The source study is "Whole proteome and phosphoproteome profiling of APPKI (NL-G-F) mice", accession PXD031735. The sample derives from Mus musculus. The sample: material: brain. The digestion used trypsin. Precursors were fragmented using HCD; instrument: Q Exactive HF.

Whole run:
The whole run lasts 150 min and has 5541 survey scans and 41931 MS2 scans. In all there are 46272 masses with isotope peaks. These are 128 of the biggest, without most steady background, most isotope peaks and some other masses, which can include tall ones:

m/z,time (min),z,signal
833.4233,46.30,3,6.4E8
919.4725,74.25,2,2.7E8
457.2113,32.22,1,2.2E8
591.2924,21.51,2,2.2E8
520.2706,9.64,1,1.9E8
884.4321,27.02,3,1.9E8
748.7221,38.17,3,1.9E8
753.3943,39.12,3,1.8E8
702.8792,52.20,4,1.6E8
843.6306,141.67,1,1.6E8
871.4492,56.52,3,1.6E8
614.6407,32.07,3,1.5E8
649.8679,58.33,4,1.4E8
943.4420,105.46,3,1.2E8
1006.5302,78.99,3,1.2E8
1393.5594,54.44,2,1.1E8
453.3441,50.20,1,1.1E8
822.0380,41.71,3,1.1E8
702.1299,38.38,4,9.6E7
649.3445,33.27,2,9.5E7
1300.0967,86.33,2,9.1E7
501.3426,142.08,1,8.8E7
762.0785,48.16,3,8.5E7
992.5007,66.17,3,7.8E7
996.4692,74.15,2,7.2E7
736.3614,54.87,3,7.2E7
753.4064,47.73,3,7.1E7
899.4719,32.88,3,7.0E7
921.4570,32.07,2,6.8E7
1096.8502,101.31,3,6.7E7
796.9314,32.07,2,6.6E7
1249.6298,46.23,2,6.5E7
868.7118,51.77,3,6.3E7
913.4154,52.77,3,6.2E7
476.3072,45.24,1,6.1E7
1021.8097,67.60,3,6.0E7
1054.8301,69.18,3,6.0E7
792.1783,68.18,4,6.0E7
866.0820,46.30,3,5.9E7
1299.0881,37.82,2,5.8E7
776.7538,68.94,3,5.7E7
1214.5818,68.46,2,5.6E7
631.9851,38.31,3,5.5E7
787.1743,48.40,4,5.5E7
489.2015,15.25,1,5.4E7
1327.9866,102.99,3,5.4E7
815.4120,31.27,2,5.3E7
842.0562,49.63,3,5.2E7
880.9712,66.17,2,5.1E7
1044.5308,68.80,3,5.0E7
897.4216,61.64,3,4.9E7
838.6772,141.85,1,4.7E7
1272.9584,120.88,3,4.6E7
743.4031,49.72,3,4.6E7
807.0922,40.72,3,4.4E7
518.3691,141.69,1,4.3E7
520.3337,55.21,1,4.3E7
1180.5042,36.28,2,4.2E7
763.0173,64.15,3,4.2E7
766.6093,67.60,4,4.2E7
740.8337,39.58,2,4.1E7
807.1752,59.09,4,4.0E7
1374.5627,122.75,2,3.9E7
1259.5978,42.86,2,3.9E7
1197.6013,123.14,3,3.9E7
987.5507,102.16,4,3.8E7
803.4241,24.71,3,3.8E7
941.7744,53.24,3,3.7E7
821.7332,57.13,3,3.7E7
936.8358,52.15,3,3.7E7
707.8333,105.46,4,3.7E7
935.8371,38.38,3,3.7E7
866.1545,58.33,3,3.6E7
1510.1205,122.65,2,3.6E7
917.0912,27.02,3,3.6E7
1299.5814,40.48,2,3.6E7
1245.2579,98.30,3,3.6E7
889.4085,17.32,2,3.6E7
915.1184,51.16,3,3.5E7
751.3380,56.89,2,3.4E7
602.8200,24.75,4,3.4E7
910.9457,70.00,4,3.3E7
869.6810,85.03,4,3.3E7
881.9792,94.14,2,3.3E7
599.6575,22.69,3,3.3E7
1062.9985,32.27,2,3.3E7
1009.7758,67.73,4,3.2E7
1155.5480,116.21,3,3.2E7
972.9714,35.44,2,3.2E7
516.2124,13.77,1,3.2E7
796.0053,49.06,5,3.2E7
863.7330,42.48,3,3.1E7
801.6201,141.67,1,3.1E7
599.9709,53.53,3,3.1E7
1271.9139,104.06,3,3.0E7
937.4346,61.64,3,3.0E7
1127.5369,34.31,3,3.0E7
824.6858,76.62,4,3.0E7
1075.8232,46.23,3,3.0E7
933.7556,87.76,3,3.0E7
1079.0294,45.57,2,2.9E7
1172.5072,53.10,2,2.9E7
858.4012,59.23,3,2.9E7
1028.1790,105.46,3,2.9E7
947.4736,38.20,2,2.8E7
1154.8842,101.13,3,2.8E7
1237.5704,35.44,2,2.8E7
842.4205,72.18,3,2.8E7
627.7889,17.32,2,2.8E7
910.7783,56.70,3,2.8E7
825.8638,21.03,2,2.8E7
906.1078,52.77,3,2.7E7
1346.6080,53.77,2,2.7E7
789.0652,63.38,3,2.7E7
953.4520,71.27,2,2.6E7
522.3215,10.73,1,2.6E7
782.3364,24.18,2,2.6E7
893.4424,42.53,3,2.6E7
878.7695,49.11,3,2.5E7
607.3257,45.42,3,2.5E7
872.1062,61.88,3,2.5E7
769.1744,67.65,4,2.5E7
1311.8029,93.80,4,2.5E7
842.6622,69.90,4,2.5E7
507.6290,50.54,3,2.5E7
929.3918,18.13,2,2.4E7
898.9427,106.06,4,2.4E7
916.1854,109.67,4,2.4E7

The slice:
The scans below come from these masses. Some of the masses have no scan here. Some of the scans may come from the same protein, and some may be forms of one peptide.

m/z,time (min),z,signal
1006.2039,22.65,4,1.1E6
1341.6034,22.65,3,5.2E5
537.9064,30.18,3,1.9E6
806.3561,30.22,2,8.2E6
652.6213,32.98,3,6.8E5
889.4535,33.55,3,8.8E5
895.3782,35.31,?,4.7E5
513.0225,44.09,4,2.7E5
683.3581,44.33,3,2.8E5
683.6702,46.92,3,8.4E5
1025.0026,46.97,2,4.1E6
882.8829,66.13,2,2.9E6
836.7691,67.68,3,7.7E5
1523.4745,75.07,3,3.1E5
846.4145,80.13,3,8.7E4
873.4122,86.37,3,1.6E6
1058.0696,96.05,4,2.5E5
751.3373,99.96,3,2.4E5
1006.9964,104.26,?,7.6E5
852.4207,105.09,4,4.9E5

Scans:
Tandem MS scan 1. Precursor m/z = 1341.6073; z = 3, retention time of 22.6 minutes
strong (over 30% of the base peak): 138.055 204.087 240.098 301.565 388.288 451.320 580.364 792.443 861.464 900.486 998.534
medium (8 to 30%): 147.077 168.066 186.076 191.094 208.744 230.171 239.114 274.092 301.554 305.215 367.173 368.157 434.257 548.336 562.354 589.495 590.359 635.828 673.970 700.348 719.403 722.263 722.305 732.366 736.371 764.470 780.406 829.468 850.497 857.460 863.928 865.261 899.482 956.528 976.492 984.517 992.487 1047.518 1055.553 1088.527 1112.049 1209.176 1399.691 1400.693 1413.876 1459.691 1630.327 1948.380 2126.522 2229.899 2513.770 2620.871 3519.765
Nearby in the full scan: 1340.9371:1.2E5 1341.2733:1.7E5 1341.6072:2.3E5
Ion assignments: 451.320 is y1, 580.364 is y2, 792.443 is y4, 434.257 is b1, 590.359 is b2, 719.403 is b3, 984.517 is b5, 1055.553 is b6, 635.828 is b8^2, 1399.691 is b9, 700.348 is b9^2, 863.928 is b12^2, 562.354 is y2-18, 861.464 is y5-98, 976.492 is y6-98, 956.528 is a5, 305.215 is tag ion, 1400.693 is b9+i
Sequences that fit:
1) (tmtpro)-EREHQASQEAQQQQQQQGLS(ph)DQDS(ph)PDEK(tmtpro) isolated at M+2, more likely than not

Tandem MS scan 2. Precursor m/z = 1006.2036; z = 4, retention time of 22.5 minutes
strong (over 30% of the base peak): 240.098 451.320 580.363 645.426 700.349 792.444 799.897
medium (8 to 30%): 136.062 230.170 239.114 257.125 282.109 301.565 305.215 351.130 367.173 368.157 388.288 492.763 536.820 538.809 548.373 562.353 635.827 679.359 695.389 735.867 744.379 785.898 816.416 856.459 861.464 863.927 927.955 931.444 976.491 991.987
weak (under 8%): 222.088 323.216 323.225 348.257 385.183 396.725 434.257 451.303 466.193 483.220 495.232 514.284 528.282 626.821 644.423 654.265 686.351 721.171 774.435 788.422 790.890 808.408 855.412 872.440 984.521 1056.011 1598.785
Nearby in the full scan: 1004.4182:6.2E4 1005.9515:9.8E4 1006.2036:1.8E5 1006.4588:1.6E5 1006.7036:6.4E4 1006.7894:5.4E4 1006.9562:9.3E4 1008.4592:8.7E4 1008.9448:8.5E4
Ion assignments: 451.320 is y1, 580.363 is y2, 695.389 is y3, 792.444 is y4, 396.725 is y4^2, 434.257 is b1, 856.459 is b4, 984.521 is b5, 492.763 is b5^2, 528.282 is b6^2, 635.827 is b8^2, 700.349 is b9^2, 735.867 is b10^2, 1598.785 is b11, 799.897 is b11^2, 863.927 is b12^2, 927.955 is b13^2, 991.987 is b14^2, 1056.011 is b15^2, 562.353 is y2-18, 774.435 is y4-18, 861.464 is y5-98, 976.491 is y6-98, 626.821 is b8-18^2, 790.890 is b11-18^2, 855.412 is b12-17^2, 257.125 is int QQ, 385.183 is int QQQ, 305.215 is tag ion
Sequences that fit:
1) (tmtpro)-EREHQASQEAQQQQQQQGLS(ph)DQDS(ph)PDEK(tmtpro) isolated at M+1, highly likely

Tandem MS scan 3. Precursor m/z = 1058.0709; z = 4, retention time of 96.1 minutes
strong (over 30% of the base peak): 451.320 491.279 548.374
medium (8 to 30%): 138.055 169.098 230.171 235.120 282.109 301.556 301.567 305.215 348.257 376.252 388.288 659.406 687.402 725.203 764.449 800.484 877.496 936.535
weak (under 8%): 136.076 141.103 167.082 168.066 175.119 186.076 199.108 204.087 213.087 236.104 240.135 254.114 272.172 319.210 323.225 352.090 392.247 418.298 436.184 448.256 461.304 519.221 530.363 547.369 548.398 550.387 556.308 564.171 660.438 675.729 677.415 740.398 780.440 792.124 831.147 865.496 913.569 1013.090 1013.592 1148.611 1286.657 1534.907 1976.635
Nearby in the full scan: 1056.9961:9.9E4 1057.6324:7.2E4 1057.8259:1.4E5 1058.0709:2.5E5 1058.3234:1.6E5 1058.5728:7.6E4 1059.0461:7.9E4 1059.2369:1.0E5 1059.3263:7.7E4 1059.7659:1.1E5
Ion assignments: 451.320 is y1, 548.374 is y2, 677.415 is y3, 764.449 is y4, 865.496 is y5, 936.535 is y6, 1148.611 is y8, 376.252 is b1, 491.279 is b2, 687.402 is b4, 800.484 is b5, 913.569 is b6, 740.398 is b11^2, 1013.090 is b13^2, 675.729 is b13^3, 530.363 is y2-18, 659.406 is y3-18, 348.257 is a1, 141.103 is int PA-28, 169.098 is int PA, 199.108 is int PT, 213.087 is int DP, 240.135 is int PAA, 352.090 is int PSS(ph), 564.171 is int PSS(ph)PD, 660.438 is int NLK(tmtpro), 305.215 is tag ion, 1013.592 is b13^2+i
Sequences that fit:
1) (tmtpro)-ADPVLLNNHSNLK(tmtpro)PAPTVPAAPSS(ph)PDATSEPK(tmtpro) isolated at M+1, more likely than not
2) (tmtpro)-ADPVLLNNHSNLK(tmtpro)PAPTVPAAPS(ph)SPDATSEPK(tmtpro) isolated at M+1, less likely
3) (tmtpro)-ADPVLLNNHSNLK(tmtpro)PAPT(ph)VPAAPSSPDATSEPK(tmtpro) isolated at M+1, less likely

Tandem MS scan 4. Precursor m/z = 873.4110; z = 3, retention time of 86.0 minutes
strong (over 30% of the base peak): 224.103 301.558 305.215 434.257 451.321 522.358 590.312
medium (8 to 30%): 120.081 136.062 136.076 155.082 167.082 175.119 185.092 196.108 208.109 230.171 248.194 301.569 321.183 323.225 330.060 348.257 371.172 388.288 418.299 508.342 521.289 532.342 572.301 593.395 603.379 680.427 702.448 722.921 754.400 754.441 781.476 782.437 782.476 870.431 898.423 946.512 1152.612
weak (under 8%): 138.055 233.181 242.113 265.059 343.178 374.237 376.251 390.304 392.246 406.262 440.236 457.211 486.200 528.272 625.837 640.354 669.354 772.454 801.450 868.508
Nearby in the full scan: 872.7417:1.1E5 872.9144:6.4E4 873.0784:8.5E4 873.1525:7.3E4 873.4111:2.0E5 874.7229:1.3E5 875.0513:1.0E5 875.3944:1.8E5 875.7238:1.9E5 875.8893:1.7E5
Ion assignments: 175.119 is y1, 440.236 is y4, 640.354 is y6, 754.400 is y7, 1152.612 is y11, 418.299 is b1, 532.342 is b3, 603.379 is b4, 702.448 is b5, 946.512 is b7, 390.304 is a1, 305.215 is tag ion
Sequences that fit:
1) (tmtpro)-LGGAVEDS(ph)SS(ph)PPSTLNLSGAHR isolated at M+2, about even
2) (tmtpro)-LGGAVEDSS(ph)S(ph)PPSTLNLSGAHR isolated at M+2, less likely
3) (tmtpro)-LGGAVEDS(ph)S(ph)SPPSTLNLSGAHR isolated at M+2, less likely

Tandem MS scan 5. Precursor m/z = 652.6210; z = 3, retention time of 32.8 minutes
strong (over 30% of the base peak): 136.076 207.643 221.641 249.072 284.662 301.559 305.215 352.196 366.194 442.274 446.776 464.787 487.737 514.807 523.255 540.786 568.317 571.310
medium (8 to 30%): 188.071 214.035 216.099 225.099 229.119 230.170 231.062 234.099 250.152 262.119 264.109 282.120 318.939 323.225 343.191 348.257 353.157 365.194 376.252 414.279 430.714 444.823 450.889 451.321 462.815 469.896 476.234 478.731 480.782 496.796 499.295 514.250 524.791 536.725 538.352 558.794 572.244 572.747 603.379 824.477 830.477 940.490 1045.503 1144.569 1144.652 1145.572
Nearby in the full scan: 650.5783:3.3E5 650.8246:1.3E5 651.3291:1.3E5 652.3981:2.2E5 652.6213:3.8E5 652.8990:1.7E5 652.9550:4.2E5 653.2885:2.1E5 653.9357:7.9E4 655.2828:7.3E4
Ion assignments: 249.072 is y2, 442.274 is b1, 221.641 is b1^2, 499.295 is b2, 250.152 is b2^2, 536.725 is b6^2, 572.244 is b7^2, 231.062 is y2-18, 568.317 is b3-98, 284.662 is b3-98^2, 366.194 is b4-98^2, 430.714 is b5-98^2, 487.737 is b6-98^2, 1045.503 is b7-98, 523.255 is b7-98^2, 1144.569 is b8-98, 414.279 is a1, 216.099 is int SGA, 225.099 is int HS, 229.119 is int LD, 264.109 is int HSG-18, 282.120 is int HSG, 353.157 is int HSGA, 136.076 is imm. Y, 305.215 is tag ion, 572.747 is b7^2+i, 1145.572 is b8-98+i
Sequences that fit:
1) (tmtpro)-HGS(ph)YENAVHSGALDD, almost certain

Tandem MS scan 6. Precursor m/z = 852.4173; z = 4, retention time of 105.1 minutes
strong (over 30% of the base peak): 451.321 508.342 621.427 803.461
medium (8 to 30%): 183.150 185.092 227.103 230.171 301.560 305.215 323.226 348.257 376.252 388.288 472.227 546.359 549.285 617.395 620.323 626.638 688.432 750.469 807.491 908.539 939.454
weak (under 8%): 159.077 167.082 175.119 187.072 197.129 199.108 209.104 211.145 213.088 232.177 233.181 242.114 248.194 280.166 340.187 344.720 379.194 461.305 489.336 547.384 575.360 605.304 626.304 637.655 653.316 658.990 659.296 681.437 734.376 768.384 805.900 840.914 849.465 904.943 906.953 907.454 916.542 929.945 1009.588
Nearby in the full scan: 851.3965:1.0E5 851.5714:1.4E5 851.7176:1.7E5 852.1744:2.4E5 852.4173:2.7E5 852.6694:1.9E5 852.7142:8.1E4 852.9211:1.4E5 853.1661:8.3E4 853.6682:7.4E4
Ion assignments: 451.321 is y1, 508.342 is y2, 621.427 is y3, 750.469 is y4, 807.491 is y5, 908.539 is y6, 1009.588 is y7, 376.252 is b1, 489.336 is b2, 546.359 is b3, 617.395 is b4, 688.432 is b5, 803.461 is b6, 916.542 is b7, 768.384 is b12-98^2, 348.257 is a1, 159.077 is int TG, 183.150 is int PL-28, 187.072 is int AD, 211.145 is int PL, 305.215 is tag ion
Sequences that fit:
1) (tmtpro)-ALGAADLM(ox)EHHS(ph)GSQS(ph)PLLTTGELGK(tmtpro) isolated at M+2, about even
2) (tmtpro)-ALGAADLM(ox)EHHSGS(ph)QS(ph)PLLTTGELGK(tmtpro) isolated at M+2, less likely
3) (tmtpro)-ALGAADLM(ox)EHHS(ph)GS(ph)QSPLLTTGELGK(tmtpro) isolated at M+2, less likely
4) (tmtpro)-ALGAADLM(ox)EHHSGS(ph)Q(deam)S(ph)PLLTTGELGK(tmtpro) isolated at M+1, less likely

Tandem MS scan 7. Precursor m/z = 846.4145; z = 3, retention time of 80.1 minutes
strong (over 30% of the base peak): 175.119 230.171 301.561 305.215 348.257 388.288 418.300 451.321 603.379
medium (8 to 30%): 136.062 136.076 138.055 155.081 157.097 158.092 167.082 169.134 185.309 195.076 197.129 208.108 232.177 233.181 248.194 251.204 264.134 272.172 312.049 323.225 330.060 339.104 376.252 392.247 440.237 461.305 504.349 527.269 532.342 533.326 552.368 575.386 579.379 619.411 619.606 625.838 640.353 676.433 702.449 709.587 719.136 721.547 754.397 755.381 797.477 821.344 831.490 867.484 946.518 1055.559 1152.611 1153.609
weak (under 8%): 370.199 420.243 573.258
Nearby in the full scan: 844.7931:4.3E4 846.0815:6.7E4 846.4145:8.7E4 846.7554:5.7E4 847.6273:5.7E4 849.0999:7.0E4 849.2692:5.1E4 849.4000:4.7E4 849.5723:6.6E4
Ion assignments: 175.119 is y1, 440.237 is y4, 527.269 is y5, 640.353 is y6, 754.397 is y7, 867.484 is y8, 1055.559 is y10, 1152.611 is y11, 418.300 is b1, 532.342 is b3, 603.379 is b4, 702.449 is b5, 831.490 is b6, 946.518 is b7, 158.092 is y1-17, 504.349 is a3, 575.386 is a4, 305.215 is tag ion, 1153.609 is y11+i
Sequences that fit:
1) (tmtpro)-LGGAVEDSSS(ph)PPSTLNLSGAHR isolated at M+1, about even
2) (tmtpro)-LGGAVEDSS(ph)SPPSTLNLSGAHR isolated at M+1, less likely
3) (tmtpro)-LGGAVEDS(ph)SSPPSTLNLSGAHR isolated at M+1, less likely

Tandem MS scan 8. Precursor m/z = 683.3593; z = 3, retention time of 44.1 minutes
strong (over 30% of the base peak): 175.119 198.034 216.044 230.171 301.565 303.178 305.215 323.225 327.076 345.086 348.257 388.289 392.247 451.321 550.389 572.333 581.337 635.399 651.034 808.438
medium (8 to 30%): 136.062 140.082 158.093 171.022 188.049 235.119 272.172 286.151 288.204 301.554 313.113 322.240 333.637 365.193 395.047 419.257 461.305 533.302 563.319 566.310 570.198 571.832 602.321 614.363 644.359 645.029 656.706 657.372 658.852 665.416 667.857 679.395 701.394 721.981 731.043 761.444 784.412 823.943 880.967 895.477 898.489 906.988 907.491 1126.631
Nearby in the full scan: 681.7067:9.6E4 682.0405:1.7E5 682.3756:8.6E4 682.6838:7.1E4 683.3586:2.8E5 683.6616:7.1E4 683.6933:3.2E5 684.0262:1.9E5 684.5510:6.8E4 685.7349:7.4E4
Ion assignments: 175.119 is y1, 288.204 is y2, 635.399 is y5, 392.247 is b1, 566.310 is b3, 679.395 is b4, 808.438 is b5, 158.093 is y1-17, 761.444 is y7-98, 571.832 is y10-98^2, 305.215 is tag ion
Sequences that fit:
1) (tmtpro)-SSSLEPQRGS(ph)PHLLR, almost certain

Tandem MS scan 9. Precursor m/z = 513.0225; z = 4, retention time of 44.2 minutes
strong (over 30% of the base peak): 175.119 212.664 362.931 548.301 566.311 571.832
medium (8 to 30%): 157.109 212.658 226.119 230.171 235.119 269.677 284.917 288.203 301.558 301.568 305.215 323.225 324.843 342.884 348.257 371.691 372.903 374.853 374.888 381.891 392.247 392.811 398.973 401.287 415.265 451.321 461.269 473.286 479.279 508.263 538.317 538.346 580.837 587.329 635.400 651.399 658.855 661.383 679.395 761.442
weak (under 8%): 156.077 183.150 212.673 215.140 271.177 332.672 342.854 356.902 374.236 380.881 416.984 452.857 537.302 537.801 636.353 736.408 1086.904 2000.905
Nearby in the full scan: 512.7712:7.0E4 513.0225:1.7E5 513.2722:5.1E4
Ion assignments: 175.119 is y1, 288.203 is y2, 401.287 is y3, 538.346 is y4, 269.677 is y4^2, 635.400 is y5, 508.263 is y8^2, 392.247 is b1, 479.279 is b2, 566.311 is b3, 679.395 is b4, 157.109 is y1-18, 271.177 is y2-17, 761.442 is y7-98, 571.832 is y10-98^2, 636.353 is y11-98^2, 736.408 is y13-98^2, 461.269 is b2-18, 548.301 is b3-18, 661.383 is b4-18, 538.317 is a3, 651.399 is a4, 226.119 is int PQ, 235.119 is int PH, 305.215 is tag ion
Sequences that fit:
1) (tmtpro)-SSSLEPQRGS(ph)PHLLR isolated at M+1, almost certain

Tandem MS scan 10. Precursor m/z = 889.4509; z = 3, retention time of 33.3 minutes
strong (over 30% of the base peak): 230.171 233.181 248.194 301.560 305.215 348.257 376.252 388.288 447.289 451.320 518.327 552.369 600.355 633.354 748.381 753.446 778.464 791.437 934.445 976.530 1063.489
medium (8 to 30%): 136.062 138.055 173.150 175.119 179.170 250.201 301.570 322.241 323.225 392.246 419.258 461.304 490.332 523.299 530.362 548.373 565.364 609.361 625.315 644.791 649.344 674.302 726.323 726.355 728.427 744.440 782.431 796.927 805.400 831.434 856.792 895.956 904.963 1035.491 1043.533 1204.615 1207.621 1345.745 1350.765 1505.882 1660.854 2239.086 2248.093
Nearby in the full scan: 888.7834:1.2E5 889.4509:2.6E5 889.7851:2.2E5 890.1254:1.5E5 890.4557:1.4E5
Ion assignments: 451.320 is y1, 552.369 is y2, 778.464 is y4, 376.252 is b1, 447.289 is b2, 518.327 is b3, 633.354 is b4, 748.381 is b5, 805.400 is b6, 934.445 is b7, 1063.489 is b8, 796.927 is b10^2, 976.530 is y6-98, 1505.882 is y8-98, 753.446 is y8-98^2, 831.434 is b11-98^2, 895.956 is b12-98^2, 348.257 is a1, 490.332 is a3, 1035.491 is a8, 856.792 is precursor-98^3, 530.362 is int PK(tmtpro), 305.215 is tag ion
Sequences that fit:
1) (tmtpro)-AAADDGEEPK(tmtpro)S(ph)EPETK(tmtpro), almost certain

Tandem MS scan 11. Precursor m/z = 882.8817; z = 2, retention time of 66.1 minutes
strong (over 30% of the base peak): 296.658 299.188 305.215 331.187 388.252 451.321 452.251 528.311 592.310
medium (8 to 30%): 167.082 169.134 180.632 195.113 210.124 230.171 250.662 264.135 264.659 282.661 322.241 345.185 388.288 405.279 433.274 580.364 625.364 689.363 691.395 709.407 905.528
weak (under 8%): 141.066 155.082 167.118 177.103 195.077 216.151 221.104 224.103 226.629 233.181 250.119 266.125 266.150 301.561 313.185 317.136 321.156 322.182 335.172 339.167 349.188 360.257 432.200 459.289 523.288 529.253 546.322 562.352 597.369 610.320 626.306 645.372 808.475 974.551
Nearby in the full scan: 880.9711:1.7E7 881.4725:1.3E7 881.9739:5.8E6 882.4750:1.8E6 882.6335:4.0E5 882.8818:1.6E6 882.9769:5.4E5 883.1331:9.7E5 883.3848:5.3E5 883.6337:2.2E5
Ion assignments: 451.321 is y1, 709.407 is y4, 452.251 is b1, 691.395 is y4-18, 305.215 is tag ion
Sequences that fit:
1) [+304.2071]-M[+15.9949]EM[+15.9949]C[+58.0055]S[+79.9663]GSNK[+304.2071], less likely

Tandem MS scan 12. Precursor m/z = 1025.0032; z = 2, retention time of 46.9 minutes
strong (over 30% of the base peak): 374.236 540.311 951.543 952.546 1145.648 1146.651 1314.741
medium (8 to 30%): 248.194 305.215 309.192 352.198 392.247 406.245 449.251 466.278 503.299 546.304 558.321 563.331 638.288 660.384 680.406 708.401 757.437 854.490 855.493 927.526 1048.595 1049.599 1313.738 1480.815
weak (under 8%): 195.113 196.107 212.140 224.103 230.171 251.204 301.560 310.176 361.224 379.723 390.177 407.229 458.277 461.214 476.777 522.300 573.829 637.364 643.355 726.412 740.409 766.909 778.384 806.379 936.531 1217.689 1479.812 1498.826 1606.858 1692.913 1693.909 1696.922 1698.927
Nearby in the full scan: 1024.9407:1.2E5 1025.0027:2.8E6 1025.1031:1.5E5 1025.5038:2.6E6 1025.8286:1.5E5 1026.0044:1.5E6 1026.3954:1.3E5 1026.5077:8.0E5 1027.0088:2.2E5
Ion assignments: 466.278 is y4, 563.331 is y5, 660.384 is y6, 757.437 is y7, 854.490 is y8, 951.543 is y9, 1048.595 is y10, 1145.648 is y11, 1313.738 is y13, 352.198 is y3-17, 449.251 is y4-17, 546.304 is y5-17, 643.355 is y6-17, 740.409 is y7-17, 1479.812 is y15-98, 638.288 is b3-98, 806.379 is b5-98, 305.215 is tag ion, 855.493 is y8+i
Sequences that fit:
1) (tmtpro)-S(ph)PS(ph)PAPPPPPPPPPPR, almost certain

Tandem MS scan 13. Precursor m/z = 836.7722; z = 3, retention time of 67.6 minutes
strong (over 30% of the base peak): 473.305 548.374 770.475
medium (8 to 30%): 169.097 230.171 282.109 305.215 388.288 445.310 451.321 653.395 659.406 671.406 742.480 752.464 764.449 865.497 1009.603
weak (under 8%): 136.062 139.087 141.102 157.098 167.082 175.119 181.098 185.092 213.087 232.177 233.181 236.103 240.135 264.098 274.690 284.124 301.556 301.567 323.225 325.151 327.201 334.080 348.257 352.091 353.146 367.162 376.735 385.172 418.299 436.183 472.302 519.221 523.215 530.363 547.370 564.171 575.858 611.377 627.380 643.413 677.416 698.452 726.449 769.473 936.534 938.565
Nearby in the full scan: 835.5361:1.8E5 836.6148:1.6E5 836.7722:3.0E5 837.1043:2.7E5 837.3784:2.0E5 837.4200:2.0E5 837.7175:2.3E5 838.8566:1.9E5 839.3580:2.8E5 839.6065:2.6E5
Ion assignments: 451.321 is y1, 548.374 is y2, 274.690 is y2^2, 677.416 is y3, 764.449 is y4, 865.497 is y5, 936.534 is y6, 473.305 is b2, 671.406 is b4, 770.475 is b5, 938.565 is b7, 1009.603 is b8, 530.363 is y2-18, 659.406 is y3-18, 653.395 is b4-18, 752.464 is b5-18, 445.310 is a2, 643.413 is a4, 742.480 is a5, 141.102 is int AP-28, 157.098 is int PS-28, 167.082 is int PS-18, 169.097 is int AP, 185.092 is int PS, 213.087 is int PD, 240.135 is int PAA, 284.124 is int PDA, 334.080 is int PSS(ph)-18, 352.091 is int PSS(ph), 385.172 is int PDAT, 564.171 is int PSS(ph)PD, 305.215 is tag ion
Sequences that fit:
1) (tmtpro)-PAPTVPAAPSS(ph)PDATSEPK(tmtpro), more likely than not
2) (tmtpro)-PAPTVPAAPS(ph)SPDATSEPK(tmtpro), less likely

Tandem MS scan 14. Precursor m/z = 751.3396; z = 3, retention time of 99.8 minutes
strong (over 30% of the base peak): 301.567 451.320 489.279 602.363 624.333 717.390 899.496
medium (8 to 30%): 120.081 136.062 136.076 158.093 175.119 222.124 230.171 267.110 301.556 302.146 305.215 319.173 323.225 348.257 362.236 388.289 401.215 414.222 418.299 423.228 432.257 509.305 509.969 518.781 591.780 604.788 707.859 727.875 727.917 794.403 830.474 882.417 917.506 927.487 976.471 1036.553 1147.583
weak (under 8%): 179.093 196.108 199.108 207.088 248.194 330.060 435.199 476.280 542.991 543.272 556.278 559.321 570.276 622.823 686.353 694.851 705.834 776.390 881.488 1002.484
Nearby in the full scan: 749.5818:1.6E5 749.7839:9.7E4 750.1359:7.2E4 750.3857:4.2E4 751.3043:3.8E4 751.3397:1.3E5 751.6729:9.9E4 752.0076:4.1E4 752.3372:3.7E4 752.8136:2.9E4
Ion assignments: 175.119 is y1, 319.173 is y3, 432.257 is y4, 489.279 is y5, 602.363 is y6, 717.390 is y7, 830.474 is y8, 362.236 is b1, 509.305 is b2, 624.333 is b3, 158.093 is y1-17, 302.146 is y3-17, 899.496 is y9-98, 1036.553 is y10-98, 518.781 is y10-98^2, 794.403 is b5-98, 267.110 is int EH, 120.081 is imm. F, 305.215 is tag ion
Sequences that fit:
1) (tmtpro)-GFDTS(ph)PEHS(ph)LDLGISGR, highly likely
2) (tmtpro)-GFDT(ph)SPEHS(ph)LDLGISGR, less likely

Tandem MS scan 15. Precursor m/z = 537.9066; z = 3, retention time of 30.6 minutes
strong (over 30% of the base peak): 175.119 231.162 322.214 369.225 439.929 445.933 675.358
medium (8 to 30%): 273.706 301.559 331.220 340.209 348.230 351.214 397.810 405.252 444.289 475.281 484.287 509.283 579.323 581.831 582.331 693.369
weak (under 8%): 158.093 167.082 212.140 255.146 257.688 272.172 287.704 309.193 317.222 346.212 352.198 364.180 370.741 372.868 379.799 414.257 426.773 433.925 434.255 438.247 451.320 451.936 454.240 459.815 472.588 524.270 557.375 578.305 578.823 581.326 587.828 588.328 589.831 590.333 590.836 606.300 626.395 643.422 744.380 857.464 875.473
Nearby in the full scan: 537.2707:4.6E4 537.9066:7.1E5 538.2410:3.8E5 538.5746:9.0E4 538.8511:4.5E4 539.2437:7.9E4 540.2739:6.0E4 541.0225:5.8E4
Ion assignments: 175.119 is y1, 272.172 is y2, 369.225 is y3, 231.162 is b1^2, 287.704 is b2^2, 158.093 is y1-17, 255.146 is y2-17, 351.214 is y3-18, 352.198 is y3-17, 438.247 is y4-98, 509.283 is y5-98, 557.375 is b2-17, 643.422 is b3-98, 322.214 is b3-98^2, 370.741 is b4-98^2, 454.240 is b5-98^2
Sequences that fit:
1) (tmtpro)-RLS(ph)PS(ph)AS(ph)PPR, highly likely

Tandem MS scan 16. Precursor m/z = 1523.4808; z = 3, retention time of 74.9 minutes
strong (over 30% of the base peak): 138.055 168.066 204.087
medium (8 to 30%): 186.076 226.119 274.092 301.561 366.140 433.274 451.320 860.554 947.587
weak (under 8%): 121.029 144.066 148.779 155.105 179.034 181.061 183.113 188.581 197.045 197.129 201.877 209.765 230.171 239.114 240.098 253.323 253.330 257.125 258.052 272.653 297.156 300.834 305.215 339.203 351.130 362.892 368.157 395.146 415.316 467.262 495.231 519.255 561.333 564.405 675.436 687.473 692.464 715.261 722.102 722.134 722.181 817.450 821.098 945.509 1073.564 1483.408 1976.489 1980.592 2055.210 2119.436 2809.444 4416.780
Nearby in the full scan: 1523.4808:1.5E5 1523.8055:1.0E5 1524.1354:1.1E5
Ion assignments: 451.320 is y1, 564.405 is y2, 692.464 is y3, 860.554 is y5, 947.587 is y6, 433.274 is b1, 561.333 is b2, 817.450 is b4, 945.509 is b5, 1073.564 is b6, 675.436 is y3-17, 305.215 is tag ion
Sequences that fit:
1) (tmtpro)-QQQQQQQQQQQQQQTSQVQVPQLQSQAQSPAQIK(tmtpro) isolated at M+1, more likely than not

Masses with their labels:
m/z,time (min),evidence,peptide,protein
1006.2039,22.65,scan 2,(tmtpro)-EREHQASQEAQQQQQQQGLS(ph)DQDS(ph)PDEK(tmtpro) isolated at M+1,Tmcc2
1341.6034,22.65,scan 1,(tmtpro)-EREHQASQEAQQQQQQQGLS(ph)DQDS(ph)PDEK(tmtpro) isolated at M+2 (uncertain),"Tmcc2, if the peptide is right"
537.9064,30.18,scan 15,(tmtpro)-RLS(ph)PS(ph)AS(ph)PPR,Srrm1
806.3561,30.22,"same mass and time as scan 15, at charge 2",(tmtpro)-RLS(ph)PS(ph)AS(ph)PPR,Srrm1
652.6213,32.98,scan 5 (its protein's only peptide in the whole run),(tmtpro)-HGS(ph)YENAVHSGALDD,Tcp1 (rests on one peptide)
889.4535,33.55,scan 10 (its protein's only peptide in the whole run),(tmtpro)-AAADDGEEPK(tmtpro)S(ph)EPETK(tmtpro),Apex1 (rests on one peptide)
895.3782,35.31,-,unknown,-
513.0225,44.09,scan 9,(tmtpro)-SSSLEPQRGS(ph)PHLLR isolated at M+1,Tmcc2
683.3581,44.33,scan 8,(tmtpro)-SSSLEPQRGS(ph)PHLLR,Tmcc2
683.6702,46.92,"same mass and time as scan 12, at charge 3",(tmtpro)-S(ph)PS(ph)PAPPPPPPPPPPR,Srrm1
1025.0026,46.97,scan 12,(tmtpro)-S(ph)PS(ph)PAPPPPPPPPPPR,Srrm1
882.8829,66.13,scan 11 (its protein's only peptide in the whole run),[+304.2071]-M[+15.9949]EM[+15.9949]C[+58.0055]S[+79.9663]GSNK[+304.2071] (only a guess),"Med1, if the peptide is right (rests on one peptide)"
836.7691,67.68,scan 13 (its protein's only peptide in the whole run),(tmtpro)-PAPTVPAAPSS(ph)PDATSEPK(tmtpro) (site uncertain),Cend1 (rests on one peptide)
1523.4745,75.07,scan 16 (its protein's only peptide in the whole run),(tmtpro)-QQQQQQQQQQQQQQTSQVQVPQLQSQAQSPAQIK(tmtpro) isolated at M+1 (uncertain),"Ep400, if the peptide is right (rests on one peptide)"
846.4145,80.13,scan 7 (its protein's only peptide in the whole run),(tmtpro)-LGGAVEDSSS(ph)PPSTLNLSGAHR isolated at M+1 (site uncertain),Atcay (rests on one peptide)
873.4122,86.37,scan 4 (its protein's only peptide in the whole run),(tmtpro)-LGGAVEDS(ph)SS(ph)PPSTLNLSGAHR isolated at M+2 (site uncertain),Atcay (rests on one peptide)
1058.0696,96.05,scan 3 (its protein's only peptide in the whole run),(tmtpro)-ADPVLLNNHSNLK(tmtpro)PAPTVPAAPSS(ph)PDATSEPK(tmtpro) isolated at M+1 (site uncertain),Cend1 (rests on one peptide)
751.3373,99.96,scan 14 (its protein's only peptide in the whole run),(tmtpro)-GFDTS(ph)PEHS(ph)LDLGISGR (site uncertain),Ep400 (rests on one peptide)
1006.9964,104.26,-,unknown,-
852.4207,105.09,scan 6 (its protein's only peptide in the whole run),(tmtpro)-ALGAADLM(ox)EHHS(ph)GSQS(ph)PLLTTGELGK(tmtpro) isolated at M+2 (modification uncertain),Med1 (rests on one peptide)

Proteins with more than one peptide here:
- Scans 2, 8 and 9: 2 peptides of Transmembrane and coiled-coil domains protein 2 (Tmcc2, Q80W04). These scans cover residues 96-123 and 180-194 of its 706 residues. Scan 1 may belong here too.
- Scans 3 and 13: 2 peptides of Cell cycle exit and neuronal differentiation protein 1 (Cend1, Q9JKC6). These scans cover residues 67-98 of its 149 residues.
- Scans 12 and 15: 2 peptides of Serine/arginine repetitive matrix protein 1 (Srrm1, Q52KI8). These scans cover residues 385-394 and 572-587 of its 946 residues.